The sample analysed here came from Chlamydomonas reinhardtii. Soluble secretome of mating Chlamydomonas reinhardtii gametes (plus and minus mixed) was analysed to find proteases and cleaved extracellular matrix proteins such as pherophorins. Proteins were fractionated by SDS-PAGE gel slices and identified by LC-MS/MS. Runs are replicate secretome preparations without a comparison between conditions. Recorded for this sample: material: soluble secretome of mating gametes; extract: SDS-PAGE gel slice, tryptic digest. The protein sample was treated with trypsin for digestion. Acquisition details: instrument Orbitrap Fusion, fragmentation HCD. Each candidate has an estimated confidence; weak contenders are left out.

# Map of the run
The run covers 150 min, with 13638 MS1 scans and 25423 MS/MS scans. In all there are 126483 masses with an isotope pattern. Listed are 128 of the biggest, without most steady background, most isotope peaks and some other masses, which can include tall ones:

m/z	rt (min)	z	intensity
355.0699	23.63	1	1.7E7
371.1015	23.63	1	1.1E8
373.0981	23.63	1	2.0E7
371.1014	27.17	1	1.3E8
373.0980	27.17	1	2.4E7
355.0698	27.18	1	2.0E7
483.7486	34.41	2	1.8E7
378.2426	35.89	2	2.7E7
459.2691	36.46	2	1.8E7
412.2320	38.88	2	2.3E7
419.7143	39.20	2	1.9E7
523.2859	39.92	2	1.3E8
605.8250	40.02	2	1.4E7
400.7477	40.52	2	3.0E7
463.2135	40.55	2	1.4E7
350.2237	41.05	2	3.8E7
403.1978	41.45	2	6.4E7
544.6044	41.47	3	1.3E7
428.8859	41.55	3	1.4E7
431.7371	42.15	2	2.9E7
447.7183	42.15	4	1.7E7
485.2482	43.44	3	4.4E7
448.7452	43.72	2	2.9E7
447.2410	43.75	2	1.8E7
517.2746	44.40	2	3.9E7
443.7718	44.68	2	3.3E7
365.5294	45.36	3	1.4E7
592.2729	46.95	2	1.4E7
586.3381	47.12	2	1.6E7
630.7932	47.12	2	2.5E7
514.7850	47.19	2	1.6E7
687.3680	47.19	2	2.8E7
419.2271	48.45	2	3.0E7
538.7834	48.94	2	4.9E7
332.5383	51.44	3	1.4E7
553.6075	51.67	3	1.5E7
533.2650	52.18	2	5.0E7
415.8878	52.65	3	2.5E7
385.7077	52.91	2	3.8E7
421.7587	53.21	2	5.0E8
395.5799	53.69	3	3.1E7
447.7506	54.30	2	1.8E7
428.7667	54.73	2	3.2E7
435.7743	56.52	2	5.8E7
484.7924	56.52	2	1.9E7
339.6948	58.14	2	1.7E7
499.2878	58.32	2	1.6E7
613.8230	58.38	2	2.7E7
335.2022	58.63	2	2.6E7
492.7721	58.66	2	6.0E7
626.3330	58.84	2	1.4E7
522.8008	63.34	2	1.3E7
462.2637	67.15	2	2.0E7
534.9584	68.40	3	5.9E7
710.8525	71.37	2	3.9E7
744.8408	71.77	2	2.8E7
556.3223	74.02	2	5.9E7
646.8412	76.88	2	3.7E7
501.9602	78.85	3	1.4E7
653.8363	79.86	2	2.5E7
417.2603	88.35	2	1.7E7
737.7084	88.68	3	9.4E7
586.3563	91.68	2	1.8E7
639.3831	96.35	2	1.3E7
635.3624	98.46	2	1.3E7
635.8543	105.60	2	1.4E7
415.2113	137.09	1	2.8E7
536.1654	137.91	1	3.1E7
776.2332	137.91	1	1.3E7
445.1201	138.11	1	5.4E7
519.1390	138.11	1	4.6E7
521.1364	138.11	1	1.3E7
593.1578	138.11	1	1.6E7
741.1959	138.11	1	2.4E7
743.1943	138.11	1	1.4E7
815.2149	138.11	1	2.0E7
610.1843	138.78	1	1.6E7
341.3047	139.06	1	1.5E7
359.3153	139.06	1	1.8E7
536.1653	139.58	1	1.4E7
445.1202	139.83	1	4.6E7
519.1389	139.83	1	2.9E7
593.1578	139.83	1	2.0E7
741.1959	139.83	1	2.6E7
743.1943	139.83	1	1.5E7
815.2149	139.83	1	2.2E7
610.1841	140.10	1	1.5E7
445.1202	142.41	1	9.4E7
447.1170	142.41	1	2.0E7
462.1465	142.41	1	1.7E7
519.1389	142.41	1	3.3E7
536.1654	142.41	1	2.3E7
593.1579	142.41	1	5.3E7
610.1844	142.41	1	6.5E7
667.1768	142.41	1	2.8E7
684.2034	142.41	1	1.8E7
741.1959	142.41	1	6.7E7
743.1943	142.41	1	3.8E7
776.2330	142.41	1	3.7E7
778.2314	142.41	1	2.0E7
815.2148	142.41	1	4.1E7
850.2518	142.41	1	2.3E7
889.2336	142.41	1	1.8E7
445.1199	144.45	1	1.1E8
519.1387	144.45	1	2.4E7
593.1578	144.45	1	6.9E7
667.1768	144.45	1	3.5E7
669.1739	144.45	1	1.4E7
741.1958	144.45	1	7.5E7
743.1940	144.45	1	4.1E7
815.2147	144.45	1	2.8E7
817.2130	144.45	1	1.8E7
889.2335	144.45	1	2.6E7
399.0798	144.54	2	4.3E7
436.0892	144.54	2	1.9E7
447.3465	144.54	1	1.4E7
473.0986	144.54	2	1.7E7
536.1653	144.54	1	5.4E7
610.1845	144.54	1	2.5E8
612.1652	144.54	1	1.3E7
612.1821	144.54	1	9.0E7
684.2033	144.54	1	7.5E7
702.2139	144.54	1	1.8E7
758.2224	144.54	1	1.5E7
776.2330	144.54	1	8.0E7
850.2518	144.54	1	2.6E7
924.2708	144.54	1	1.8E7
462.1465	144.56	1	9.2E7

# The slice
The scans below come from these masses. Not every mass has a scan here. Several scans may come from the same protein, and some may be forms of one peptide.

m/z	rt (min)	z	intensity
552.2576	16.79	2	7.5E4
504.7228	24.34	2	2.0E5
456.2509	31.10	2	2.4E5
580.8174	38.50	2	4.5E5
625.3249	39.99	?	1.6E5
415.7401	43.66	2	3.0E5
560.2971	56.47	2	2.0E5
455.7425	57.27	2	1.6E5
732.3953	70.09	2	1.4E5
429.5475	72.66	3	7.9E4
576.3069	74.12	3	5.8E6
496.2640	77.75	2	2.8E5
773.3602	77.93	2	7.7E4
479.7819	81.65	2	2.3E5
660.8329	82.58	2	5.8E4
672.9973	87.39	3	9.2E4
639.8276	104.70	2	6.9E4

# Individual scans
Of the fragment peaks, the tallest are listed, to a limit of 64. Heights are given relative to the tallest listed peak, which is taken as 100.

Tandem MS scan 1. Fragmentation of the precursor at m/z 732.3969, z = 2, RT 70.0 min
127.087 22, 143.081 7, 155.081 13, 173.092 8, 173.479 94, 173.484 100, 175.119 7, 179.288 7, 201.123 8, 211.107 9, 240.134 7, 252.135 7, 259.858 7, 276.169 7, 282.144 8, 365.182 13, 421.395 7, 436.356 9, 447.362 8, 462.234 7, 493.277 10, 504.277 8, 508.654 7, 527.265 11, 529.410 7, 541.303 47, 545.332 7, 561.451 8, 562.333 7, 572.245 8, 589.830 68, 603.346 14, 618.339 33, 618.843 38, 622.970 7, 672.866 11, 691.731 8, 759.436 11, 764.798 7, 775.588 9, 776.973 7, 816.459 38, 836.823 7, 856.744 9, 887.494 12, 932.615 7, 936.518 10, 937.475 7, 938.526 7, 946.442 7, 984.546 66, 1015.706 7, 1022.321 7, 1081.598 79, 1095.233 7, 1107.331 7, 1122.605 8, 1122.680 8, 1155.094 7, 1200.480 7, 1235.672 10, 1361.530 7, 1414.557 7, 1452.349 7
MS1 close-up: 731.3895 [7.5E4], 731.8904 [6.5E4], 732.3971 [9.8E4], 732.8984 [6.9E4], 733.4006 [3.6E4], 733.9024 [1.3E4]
Peak identities: 175.119 [y1+ +R], 504.277 [y4+ +SLE], 603.346 [y5+ +V], 759.436 [y7+ +GV], 816.459 [y8+ +G], 887.494 [y9+ +A], 984.546 [y10+ +P], 1081.598 [y11+ +P], 541.303 [y11++], 589.830 [y12++ +P], 1235.672 [y13+ +G], 618.339 [y13++], 211.107 [b2-H2O+], 365.182 [b4-H2O+], 462.234 [b5-H2O+], 201.123 [a2+], 127.087 [int. GP-CO], 155.081 [int. GP], 252.135 [int. GPP], 618.843 [y13++ iso1]
Match: EVGPPPAGGVVSLER 0.99

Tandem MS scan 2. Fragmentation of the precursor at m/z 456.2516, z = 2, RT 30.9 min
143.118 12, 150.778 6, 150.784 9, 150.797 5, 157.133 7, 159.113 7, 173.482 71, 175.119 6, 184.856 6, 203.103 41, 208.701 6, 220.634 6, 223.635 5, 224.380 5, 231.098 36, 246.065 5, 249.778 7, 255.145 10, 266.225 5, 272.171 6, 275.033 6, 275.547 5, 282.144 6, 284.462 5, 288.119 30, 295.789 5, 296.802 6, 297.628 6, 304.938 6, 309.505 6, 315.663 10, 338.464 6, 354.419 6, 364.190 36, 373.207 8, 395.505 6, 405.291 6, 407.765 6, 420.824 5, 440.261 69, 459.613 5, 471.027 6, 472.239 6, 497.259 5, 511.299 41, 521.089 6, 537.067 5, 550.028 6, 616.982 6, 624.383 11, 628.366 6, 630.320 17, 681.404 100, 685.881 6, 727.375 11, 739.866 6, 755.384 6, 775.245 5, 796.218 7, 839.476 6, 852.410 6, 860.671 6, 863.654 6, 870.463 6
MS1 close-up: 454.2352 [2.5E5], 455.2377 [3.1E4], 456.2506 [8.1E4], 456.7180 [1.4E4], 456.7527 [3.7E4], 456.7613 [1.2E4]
Peak identities: 175.119 [y1+ +R], 272.171 [y2+ +P], 440.261 [y4+ +PA], 220.634 [y4++], 511.299 [y5+ +A], 624.383 [y6+ +L], 681.404 [y7+ +G], 231.098 [b2+ +TE], 288.119 [b3+ +G], 472.239 [b5+ +LA], 255.145 [y2-NH3+], 203.103 [a2+]
Match: TEGLAPAPR 0.99

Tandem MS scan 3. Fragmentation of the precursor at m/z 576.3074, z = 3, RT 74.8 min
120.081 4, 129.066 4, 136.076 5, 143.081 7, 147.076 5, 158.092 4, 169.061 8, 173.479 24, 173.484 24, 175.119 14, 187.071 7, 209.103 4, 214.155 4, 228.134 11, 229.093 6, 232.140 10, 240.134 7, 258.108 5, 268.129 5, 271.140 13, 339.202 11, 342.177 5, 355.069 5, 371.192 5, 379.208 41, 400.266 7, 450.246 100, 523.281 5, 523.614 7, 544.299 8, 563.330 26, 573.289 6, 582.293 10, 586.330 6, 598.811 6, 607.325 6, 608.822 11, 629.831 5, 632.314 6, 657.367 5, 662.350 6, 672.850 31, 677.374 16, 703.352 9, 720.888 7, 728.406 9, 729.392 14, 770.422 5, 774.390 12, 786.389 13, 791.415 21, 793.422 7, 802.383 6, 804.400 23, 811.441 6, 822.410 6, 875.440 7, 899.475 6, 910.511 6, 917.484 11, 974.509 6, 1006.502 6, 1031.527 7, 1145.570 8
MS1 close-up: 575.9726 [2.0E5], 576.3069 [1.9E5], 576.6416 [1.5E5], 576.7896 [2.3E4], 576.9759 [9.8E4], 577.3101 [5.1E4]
Peak identities: 175.119 [y1+ +R], 232.140 [y2+ +G], 379.208 [y3+ +F], 450.246 [y4+ +A], 563.330 [y5+ +L], 677.374 [y6+ +N], 791.415 [y7+ +N], 607.325 [y11++], 720.888 [y13++ +VQ], 770.422 [y14++ +V], 187.071 [b2+ +EG], 822.410 [b8+], 582.293 [b11++ +INN], 158.092 [y1-NH3+], 774.390 [y7-NH3+], 598.811 [y11-NH3++], 662.350 [y12-H2O++], 169.061 [b2-H2O+], 268.129 [b3-H2O+], 632.314 [b6-H2O+], 703.352 [b7-H2O+], 804.400 [b8-H2O+], 917.484 [b9-H2O+], 1031.527 [b10-H2O+], 1145.570 [b11-H2O+], 573.289 [b11-H2O++], 629.831 [b12-H2O++], 209.103 [int. HA], 228.134 [int. VQ], 229.093 [int. NN], 342.177 [int. INN], 120.081 [imm(F)]
Match: EGVVQHATINNLAFGR picked at isotope +1 0.90

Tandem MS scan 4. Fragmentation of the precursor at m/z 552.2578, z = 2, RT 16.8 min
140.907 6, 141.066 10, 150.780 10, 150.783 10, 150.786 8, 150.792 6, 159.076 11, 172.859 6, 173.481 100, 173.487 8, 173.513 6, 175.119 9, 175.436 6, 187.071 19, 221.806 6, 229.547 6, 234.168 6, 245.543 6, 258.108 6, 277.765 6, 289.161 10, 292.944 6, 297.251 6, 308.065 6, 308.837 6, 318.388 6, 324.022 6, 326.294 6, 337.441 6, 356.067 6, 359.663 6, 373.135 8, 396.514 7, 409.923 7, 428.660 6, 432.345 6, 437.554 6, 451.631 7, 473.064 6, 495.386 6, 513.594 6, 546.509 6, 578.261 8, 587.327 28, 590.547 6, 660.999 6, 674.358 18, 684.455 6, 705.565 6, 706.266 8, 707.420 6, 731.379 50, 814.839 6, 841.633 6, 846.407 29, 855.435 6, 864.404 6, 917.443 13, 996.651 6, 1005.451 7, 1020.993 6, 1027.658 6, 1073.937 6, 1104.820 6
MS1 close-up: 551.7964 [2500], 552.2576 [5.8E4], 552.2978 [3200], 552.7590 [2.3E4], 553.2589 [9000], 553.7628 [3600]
Peak identities: 175.119 [y1+ +R], 289.161 [y2+ +N], 587.327 [y5+ +GQL], 674.358 [y6+ +S], 731.379 [y7+ +G], 846.407 [y8+ +D], 917.443 [y9+ +A], 187.071 [b2+ +AD], 258.108 [b3+ +A], 373.135 [b4+ +D], 159.076 [a2+]
Match: ADADGSGQLNR 0.99

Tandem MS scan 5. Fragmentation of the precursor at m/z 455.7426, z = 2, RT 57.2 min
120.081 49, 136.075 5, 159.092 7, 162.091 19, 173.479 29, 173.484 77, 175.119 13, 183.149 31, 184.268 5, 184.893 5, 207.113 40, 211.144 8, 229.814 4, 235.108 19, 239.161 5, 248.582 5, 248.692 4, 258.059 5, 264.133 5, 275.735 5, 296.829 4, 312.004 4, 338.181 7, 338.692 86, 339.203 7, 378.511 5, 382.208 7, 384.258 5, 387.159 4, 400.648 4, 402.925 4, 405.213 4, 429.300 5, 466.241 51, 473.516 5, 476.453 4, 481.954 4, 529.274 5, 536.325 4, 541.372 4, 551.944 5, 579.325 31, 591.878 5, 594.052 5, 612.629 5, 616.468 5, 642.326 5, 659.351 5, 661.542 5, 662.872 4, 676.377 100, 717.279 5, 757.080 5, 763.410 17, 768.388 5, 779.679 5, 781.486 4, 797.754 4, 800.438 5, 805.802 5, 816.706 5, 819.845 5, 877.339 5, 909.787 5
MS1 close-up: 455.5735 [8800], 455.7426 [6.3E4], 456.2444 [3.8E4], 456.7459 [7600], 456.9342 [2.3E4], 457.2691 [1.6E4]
Peak identities: 175.119 [y1+ +R], 338.181 [y2+ +Y], 466.241 [y3+ +Q], 579.325 [y4+ +I], 676.377 [y5+ +P], 338.692 [y5++], 763.410 [y6+ +S], 382.208 [y6++], 235.108 [b2+ +FS], 659.351 [y5-NH3+], 207.113 [a2+], 183.149 [int. PI-CO], 211.144 [int. PI], 339.203 [int. PIQ], 405.213 [int. IQY], 120.081 [imm(F)], 136.075 [imm(Y)]
Match: FSPIQYR 0.99

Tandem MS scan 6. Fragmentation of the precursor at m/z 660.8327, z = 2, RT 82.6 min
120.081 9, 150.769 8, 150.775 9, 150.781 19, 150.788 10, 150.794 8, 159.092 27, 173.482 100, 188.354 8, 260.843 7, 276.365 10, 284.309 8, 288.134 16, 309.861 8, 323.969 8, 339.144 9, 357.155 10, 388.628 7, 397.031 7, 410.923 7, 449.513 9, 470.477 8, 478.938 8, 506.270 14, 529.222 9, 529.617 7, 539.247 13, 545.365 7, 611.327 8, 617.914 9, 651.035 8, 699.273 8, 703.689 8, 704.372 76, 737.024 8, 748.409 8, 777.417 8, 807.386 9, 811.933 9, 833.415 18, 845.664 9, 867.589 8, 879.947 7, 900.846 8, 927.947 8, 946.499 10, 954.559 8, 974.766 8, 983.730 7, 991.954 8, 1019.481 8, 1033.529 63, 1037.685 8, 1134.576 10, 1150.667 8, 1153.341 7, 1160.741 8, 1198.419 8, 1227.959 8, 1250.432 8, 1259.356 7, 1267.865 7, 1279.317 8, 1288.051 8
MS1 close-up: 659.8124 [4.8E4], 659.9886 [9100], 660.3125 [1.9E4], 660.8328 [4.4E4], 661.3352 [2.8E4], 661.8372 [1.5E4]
Peak identities: 506.270 [y4+], 704.372 [y6+ +PT], 833.415 [y7+ +E], 946.499 [y8+ +I], 1033.529 [y9+ +S], 1134.576 [y10+ +T], 288.134 [b2+ +WT], 357.155 [b3-H2O+], 120.081 [imm(F)], 159.092 [imm(W)]
Match: WTSIEPTPFSR 0.99

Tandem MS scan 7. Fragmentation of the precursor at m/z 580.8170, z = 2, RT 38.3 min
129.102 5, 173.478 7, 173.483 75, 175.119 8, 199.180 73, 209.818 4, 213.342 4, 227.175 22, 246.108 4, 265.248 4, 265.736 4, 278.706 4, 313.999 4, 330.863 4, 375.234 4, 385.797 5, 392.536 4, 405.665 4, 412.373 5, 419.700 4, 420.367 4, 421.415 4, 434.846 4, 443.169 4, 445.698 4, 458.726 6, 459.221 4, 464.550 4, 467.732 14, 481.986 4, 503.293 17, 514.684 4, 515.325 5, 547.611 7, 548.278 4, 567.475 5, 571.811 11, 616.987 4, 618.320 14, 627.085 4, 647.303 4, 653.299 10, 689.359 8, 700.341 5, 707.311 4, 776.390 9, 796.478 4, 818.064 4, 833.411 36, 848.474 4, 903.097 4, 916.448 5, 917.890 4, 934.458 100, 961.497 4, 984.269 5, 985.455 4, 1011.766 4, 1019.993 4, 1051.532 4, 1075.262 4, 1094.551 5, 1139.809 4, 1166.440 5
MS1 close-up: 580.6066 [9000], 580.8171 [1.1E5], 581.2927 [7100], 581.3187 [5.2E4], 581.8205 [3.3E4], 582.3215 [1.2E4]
Peak identities: 175.119 [y1+ +R], 375.234 [y3+ +TV], 503.293 [y4+ +Q], 618.320 [y5+ +D], 689.359 [y6+ +A], 776.390 [y7+ +S], 833.411 [y8+ +G], 934.458 [y9+ +T], 467.732 [y9++], 227.175 [b2+ +LI], 916.448 [y9-H2O+], 458.726 [y9-H2O++], 459.221 [y9-NH3++], 199.180 [a2+], 571.811 [parent-H2O++], 246.108 [int. TGS]
Match: LITGSADQTVR 0.99

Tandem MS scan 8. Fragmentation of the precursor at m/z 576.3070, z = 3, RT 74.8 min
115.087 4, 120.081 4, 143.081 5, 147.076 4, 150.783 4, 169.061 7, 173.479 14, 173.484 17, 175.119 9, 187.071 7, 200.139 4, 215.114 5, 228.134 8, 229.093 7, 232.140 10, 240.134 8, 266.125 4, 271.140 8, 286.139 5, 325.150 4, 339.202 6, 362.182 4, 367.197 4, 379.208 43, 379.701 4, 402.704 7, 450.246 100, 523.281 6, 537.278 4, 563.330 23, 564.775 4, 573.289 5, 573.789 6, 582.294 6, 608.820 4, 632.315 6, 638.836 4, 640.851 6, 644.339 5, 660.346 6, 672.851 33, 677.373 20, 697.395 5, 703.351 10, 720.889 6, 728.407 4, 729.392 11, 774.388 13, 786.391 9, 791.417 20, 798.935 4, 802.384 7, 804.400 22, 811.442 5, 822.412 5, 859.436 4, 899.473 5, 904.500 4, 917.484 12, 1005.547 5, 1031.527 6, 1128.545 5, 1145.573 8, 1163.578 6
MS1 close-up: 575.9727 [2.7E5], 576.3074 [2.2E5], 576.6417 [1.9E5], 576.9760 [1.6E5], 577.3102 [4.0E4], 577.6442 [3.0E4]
Peak identities: 175.119 [y1+ +R], 232.140 [y2+ +G], 379.208 [y3+ +F], 450.246 [y4+ +A], 563.330 [y5+ +L], 677.373 [y6+ +N], 791.417 [y7+ +N], 904.500 [y8+ +I], 1005.547 [y9+ +T], 720.889 [y13++], 798.935 [y15++ +GV], 187.071 [b2+ +EG], 286.139 [b3+ +V], 822.412 [b8+], 1163.578 [b11+ +INN], 582.294 [b11++], 638.836 [b12++ +L], 215.114 [y2-NH3+], 362.182 [y3-NH3+], 660.346 [y6-NH3+], 774.388 [y7-NH3+], 169.061 [b2-H2O+], 367.197 [b4-H2O+], 632.315 [b6-H2O+], 703.351 [b7-H2O+], 804.400 [b8-H2O+], 402.704 [b8-H2O++], 917.484 [b9-H2O+], 1031.527 [b10-H2O+], 1145.573 [b11-H2O+], 573.289 [b11-H2O++], 200.139 [int. VQ-CO], 228.134 [int. VQ], 229.093 [int. NN], 266.125 [int. QH], 120.081 [imm(F)], 573.789 [b11-H2O++ iso1]
Match: EGVVQHATINNLAFGR picked at isotope +1 0.90

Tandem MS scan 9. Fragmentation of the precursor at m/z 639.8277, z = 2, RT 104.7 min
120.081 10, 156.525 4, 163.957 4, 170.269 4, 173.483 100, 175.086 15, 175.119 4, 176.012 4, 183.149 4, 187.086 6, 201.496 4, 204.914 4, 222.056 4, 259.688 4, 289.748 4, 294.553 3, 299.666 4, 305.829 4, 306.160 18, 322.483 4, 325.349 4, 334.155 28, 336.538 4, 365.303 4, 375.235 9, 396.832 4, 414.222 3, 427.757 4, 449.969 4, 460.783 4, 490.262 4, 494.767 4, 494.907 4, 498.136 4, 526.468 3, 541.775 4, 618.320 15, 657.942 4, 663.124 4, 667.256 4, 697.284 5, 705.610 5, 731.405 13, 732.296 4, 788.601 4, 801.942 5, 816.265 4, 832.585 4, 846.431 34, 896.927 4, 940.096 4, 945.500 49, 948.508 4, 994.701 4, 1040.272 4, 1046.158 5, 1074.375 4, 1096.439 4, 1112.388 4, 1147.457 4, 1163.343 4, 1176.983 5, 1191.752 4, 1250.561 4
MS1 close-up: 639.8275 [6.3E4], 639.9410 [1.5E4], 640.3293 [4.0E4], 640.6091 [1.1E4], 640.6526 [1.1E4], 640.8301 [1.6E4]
Peak identities: 175.119 [y1+ +R], 375.235 [y3+ +SL], 490.262 [y4+ +D], 618.320 [y6+ +GA], 731.405 [y7+ +L], 846.431 [y8+ +D], 945.500 [y9+ +V], 334.155 [b2+ +FW], 306.160 [a2+], 120.081 [imm(F)]
Match: FWVDLGADSLR 0.99

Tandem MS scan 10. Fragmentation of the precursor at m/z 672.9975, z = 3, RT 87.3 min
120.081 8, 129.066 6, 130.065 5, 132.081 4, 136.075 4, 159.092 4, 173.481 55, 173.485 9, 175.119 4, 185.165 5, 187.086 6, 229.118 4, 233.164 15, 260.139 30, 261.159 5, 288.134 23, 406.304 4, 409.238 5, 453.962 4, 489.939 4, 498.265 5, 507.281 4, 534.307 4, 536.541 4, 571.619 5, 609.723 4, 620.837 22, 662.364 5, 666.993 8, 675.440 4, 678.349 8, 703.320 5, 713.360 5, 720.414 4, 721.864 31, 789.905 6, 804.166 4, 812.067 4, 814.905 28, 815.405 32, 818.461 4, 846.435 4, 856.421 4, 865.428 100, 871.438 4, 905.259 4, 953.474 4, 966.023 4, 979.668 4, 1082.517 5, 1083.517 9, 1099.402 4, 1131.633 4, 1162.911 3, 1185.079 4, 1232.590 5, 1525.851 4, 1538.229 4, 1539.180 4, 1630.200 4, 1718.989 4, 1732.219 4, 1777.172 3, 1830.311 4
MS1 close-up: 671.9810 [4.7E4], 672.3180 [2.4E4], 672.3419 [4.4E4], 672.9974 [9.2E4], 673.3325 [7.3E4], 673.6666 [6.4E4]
Peak identities: 175.119 [y1+ +R], 498.265 [y4+ +PPE], 620.837 [y11++], 678.349 [y12++ +D], 721.864 [y13++ +S], 814.905 [y14++ +W], 865.428 [y15++ +T], 288.134 [b2+ +TW], 856.421 [y15-H2O++], 260.139 [a2+], 666.993 [parent-H2O+++], 229.118 [int. VE], 159.092 [imm(W)], 815.405 [y14++ iso1]
Match: TWTWSDVEVTGTRPPER 0.90

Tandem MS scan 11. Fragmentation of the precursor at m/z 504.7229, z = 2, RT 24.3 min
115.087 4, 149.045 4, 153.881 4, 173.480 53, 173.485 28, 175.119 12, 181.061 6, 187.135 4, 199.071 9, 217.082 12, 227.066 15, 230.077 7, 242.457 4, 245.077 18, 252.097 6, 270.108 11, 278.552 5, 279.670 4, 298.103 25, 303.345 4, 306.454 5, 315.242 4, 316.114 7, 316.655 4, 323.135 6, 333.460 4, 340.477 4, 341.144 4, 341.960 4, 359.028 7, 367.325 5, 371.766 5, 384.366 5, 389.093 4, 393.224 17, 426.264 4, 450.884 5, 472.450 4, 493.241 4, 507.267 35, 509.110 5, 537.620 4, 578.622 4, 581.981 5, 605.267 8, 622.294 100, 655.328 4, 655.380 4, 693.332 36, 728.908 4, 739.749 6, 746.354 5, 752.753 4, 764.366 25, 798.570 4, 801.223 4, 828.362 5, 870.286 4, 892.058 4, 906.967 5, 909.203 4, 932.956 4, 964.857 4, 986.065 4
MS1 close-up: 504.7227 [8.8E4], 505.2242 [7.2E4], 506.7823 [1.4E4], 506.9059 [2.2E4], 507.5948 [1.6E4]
Peak identities: none
Match: unassigned

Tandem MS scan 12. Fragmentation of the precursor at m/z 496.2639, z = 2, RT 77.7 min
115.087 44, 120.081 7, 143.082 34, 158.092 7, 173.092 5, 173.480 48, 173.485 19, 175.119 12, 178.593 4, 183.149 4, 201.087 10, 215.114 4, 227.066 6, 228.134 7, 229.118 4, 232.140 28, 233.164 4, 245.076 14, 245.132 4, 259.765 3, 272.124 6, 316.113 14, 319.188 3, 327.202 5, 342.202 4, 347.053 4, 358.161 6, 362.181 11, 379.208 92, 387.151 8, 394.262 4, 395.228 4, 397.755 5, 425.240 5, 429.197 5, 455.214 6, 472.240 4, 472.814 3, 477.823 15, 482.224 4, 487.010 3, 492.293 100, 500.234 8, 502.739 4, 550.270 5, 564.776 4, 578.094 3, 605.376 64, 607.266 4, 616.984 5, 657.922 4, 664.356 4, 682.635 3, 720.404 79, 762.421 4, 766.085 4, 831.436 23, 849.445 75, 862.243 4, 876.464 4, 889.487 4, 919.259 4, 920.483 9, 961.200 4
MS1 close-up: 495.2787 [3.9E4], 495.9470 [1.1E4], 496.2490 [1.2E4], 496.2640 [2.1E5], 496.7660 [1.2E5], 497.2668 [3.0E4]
Peak identities: 175.119 [y1+ +R], 232.140 [y2+ +G], 379.208 [y3+ +F], 492.293 [y4+ +I], 605.376 [y5+ +L], 720.404 [y6+ +D], 849.445 [y7+ +E], 920.483 [y8+ +A], 143.082 [b2+ +AA], 272.124 [b3+ +E], 387.151 [b4+ +D], 500.234 [b5+ +L], 158.092 [y1-NH3+], 215.114 [y2-NH3+], 362.181 [y3-NH3+], 831.436 [y7-H2O+], 482.224 [b5-H2O+], 115.087 [a2+], 472.240 [a5+], 173.092 [int. AE-CO], 201.087 [int. AE], 227.066 [int. ED-H2O], 229.118 [int. DL], 245.076 [int. ED], 316.113 [int. AED], 342.202 [int. DLI], 358.161 [int. EDL], 429.197 [int. AEDL], 120.081 [imm(F)]
Match: AAEDLIFGR 0.99

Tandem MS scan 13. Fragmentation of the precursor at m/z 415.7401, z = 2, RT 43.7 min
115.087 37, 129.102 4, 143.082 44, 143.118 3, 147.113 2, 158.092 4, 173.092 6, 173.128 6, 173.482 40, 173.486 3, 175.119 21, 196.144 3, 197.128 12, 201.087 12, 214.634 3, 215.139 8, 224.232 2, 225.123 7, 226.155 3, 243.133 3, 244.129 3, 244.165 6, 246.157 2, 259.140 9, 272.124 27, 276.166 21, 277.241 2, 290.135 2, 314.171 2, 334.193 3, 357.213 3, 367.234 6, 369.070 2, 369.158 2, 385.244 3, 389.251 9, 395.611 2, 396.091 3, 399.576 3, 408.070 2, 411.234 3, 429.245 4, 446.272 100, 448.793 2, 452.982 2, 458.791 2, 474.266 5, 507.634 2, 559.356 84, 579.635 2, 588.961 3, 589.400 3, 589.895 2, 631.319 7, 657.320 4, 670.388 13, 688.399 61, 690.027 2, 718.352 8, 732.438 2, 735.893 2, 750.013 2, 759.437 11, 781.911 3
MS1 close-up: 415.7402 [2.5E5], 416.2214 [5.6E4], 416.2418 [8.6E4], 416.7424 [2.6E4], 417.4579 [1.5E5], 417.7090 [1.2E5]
Peak identities: 175.119 [y1+ +R], 276.166 [y2+ +T], 389.251 [y3+ +L], 446.272 [y4+ +G], 559.356 [y5+ +L], 688.399 [y6+ +E], 759.437 [y7+ +A], 143.082 [b2+ +AA], 272.124 [b3+ +E], 158.092 [y1-NH3+], 259.140 [y2-NH3+], 429.245 [y4-NH3+], 214.634 [y4-H2O++], 670.388 [y6-H2O+], 115.087 [a2+], 244.129 [a3+], 173.092 [int. AE-CO], 197.128 [int. LT-H2O], 201.087 [int. AE], 215.139 [int. LT], 225.123 [int. EL-H2O], 243.133 [int. EL], 314.171 [int. AEL], 385.244 [int. LGLT]
Match: AAELGLTR 0.99

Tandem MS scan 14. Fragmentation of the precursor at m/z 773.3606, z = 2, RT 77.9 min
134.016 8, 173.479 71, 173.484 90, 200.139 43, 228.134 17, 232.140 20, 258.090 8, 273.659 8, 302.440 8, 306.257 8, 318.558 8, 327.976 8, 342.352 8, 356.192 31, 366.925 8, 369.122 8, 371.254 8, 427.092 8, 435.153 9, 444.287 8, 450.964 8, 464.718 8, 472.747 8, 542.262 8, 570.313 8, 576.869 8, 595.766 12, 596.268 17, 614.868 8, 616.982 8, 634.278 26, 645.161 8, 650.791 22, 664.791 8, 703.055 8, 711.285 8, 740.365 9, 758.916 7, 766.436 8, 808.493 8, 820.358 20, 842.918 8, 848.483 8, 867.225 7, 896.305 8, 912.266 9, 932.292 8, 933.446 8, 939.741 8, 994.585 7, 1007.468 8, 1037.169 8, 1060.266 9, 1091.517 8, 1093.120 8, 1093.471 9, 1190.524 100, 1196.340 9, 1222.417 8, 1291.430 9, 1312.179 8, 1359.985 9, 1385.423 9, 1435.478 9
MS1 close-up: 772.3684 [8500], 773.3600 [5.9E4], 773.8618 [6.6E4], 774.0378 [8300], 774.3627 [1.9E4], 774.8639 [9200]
Peak identities: 232.140 [y2+ +GR], 634.278 [y6+], 820.358 [y7+ +W], 933.446 [y8+ +L], 1093.471 [y9+ +C[+57.0215]], 1190.524 [y10+ +P], 595.766 [y10++], 228.134 [b2+ +NL], 356.192 [b3+ +Q], 650.791 [y11-H2O++], 200.139 [a2+], 596.268 [y10++ iso1]
Match: NLQPC[+57.0215]LWSAEDGR 0.99

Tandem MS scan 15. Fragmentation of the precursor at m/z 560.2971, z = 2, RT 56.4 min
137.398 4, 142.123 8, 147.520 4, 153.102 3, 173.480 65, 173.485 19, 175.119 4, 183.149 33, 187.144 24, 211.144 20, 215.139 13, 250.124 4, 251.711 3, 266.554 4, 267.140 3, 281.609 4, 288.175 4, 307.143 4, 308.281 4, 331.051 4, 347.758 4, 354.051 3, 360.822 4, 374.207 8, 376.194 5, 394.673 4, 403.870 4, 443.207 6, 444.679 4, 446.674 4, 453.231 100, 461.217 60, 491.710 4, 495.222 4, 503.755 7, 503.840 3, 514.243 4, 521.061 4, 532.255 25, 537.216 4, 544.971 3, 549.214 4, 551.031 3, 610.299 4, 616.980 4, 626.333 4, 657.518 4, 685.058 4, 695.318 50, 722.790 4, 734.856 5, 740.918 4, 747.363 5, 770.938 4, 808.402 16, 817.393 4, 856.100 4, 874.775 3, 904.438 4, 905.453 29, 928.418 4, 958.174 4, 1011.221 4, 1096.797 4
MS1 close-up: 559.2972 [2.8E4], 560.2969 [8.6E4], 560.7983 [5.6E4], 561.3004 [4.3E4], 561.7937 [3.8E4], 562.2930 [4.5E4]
Peak identities: 307.143 [y2+ +C[+57.0215]K], 461.217 [y4+ +PG], 532.255 [y5+ +A], 695.318 [y6+ +Y], 808.402 [y7+ +L], 905.453 [y8+ +P], 453.231 [y8++], 503.755 [y9++ +T], 215.139 [b2+ +IT], 443.207 [y4-H2O+], 187.144 [a2+], 183.149 [int. PL-CO], 211.144 [int. PL], 374.207 [int. PLY]
Match: ITPLYAPGC[+57.0215]K 0.99

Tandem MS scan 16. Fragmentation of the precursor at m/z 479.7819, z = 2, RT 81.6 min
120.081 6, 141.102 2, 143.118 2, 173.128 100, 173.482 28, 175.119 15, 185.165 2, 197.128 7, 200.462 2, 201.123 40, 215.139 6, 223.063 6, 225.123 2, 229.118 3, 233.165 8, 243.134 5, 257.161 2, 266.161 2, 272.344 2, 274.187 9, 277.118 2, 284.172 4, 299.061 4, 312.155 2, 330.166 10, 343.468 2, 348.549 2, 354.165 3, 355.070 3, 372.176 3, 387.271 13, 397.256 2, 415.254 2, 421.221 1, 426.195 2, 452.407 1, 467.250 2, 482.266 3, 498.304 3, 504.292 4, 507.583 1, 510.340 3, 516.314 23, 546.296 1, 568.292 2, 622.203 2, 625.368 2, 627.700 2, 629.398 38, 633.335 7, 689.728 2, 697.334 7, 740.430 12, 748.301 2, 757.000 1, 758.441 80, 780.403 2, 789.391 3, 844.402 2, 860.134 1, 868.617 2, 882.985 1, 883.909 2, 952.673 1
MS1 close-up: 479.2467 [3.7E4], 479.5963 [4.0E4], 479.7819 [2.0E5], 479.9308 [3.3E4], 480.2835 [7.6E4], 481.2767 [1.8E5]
Peak identities: 175.119 [y1+ +R], 274.187 [y2+ +V], 387.271 [y3+ +L], 516.314 [y4+ +E], 629.398 [y5+ +I], 758.441 [y6+ +E], 201.123 [b2+ +SL], 330.166 [b3+ +E], 257.161 [y2-NH3+], 498.304 [y4-H2O+], 740.430 [y6-H2O+], 312.155 [b3-H2O+], 173.128 [a2+], 215.139 [int. LE-CO], 225.123 [int. LE-H2O], 243.134 [int. LE], 354.165 [int. EIE-H2O], 372.176 [int. EIE]
Match: SLEIELVR 0.98

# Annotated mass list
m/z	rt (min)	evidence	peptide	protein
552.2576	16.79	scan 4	ADADGSGQLNR	EF-hand domain-containing protein (A0A2K3DL29)
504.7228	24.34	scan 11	unknown	-
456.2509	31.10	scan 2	TEGLAPAPR	Galactose oxidase (A0A2K3CUS2)
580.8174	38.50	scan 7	LITGSADQTVR	Eukaryotic translation initiation factor 3 subunit I (A8IWL4)
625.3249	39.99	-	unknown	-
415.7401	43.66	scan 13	AAELGLTR	EF-hand domain-containing protein (A0A2K3DL29)
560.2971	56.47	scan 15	ITPLYAPGC[+57.0215]K	Galactose oxidase (A0A2K3CUS2)
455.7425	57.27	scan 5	FSPIQYR	Plastid lipid-associated protein/fibrillin conserved domain-containing protein (A0A2K3CVH1)
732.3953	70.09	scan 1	EVGPPPAGGVVSLER	Inositol-1-monophosphatase (A0A2K3DP54)
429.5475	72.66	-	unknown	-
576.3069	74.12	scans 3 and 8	EGVVQHATINNLAFGR picked at isotope +1	thioredoxin peroxidase
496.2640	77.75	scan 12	AAEDLIFGR	Inositol-1-monophosphatase (A0A2K3DP54)
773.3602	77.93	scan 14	NLQPC[+57.0215]LWSAEDGR	Eukaryotic translation initiation factor 3 subunit I (A8IWL4)
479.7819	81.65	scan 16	SLEIELVR	Galactose oxidase (A0A2K3CUS2)
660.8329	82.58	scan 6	WTSIEPTPFSR	Galactose oxidase (A0A2K3CUS2)
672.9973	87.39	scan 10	TWTWSDVEVTGTRPPER	Galactose oxidase (A0A2K3CUS2)
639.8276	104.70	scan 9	FWVDLGADSLR	Plastid lipid-associated protein/fibrillin conserved domain-containing protein (A0A2K3CVH1)

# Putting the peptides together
- Scans 1 and 12: 2 peptides of Inositol-1-monophosphatase (CHLRE_06g278202v5, A0A2K3DP54). These scans cover residues 56-64 and 283-297 of its 310 residues.
- Scans 2, 6, 10, 15 and 16: 5 peptides of Galactose oxidase (CHLRE_16g685500v5, A0A2K3CUS2). These scans cover residues 8-16, 59-68, 108-124, 231-241 and 317-324 of its 382 residues.
- Scans 4 and 13: 2 peptides of EF-hand domain-containing protein (CHLRE_07g347050v5, A0A2K3DL29). These scans cover residues 209-219 and 228-235 of its 500 residues.
- Scans 5 and 9: 2 peptides of Plastid lipid-associated protein/fibrillin conserved domain-containing protein (CHLRE_16g674800v5, A0A2K3CVH1). These scans cover residues 118-124 and 167-177 of its 237 residues.
- Scans 7 and 14: 2 peptides of Eukaryotic translation initiation factor 3 subunit I (CHLRE_03g194400v5, A8IWL4). These scans cover residues 31-43 and 67-77 of its 324 residues.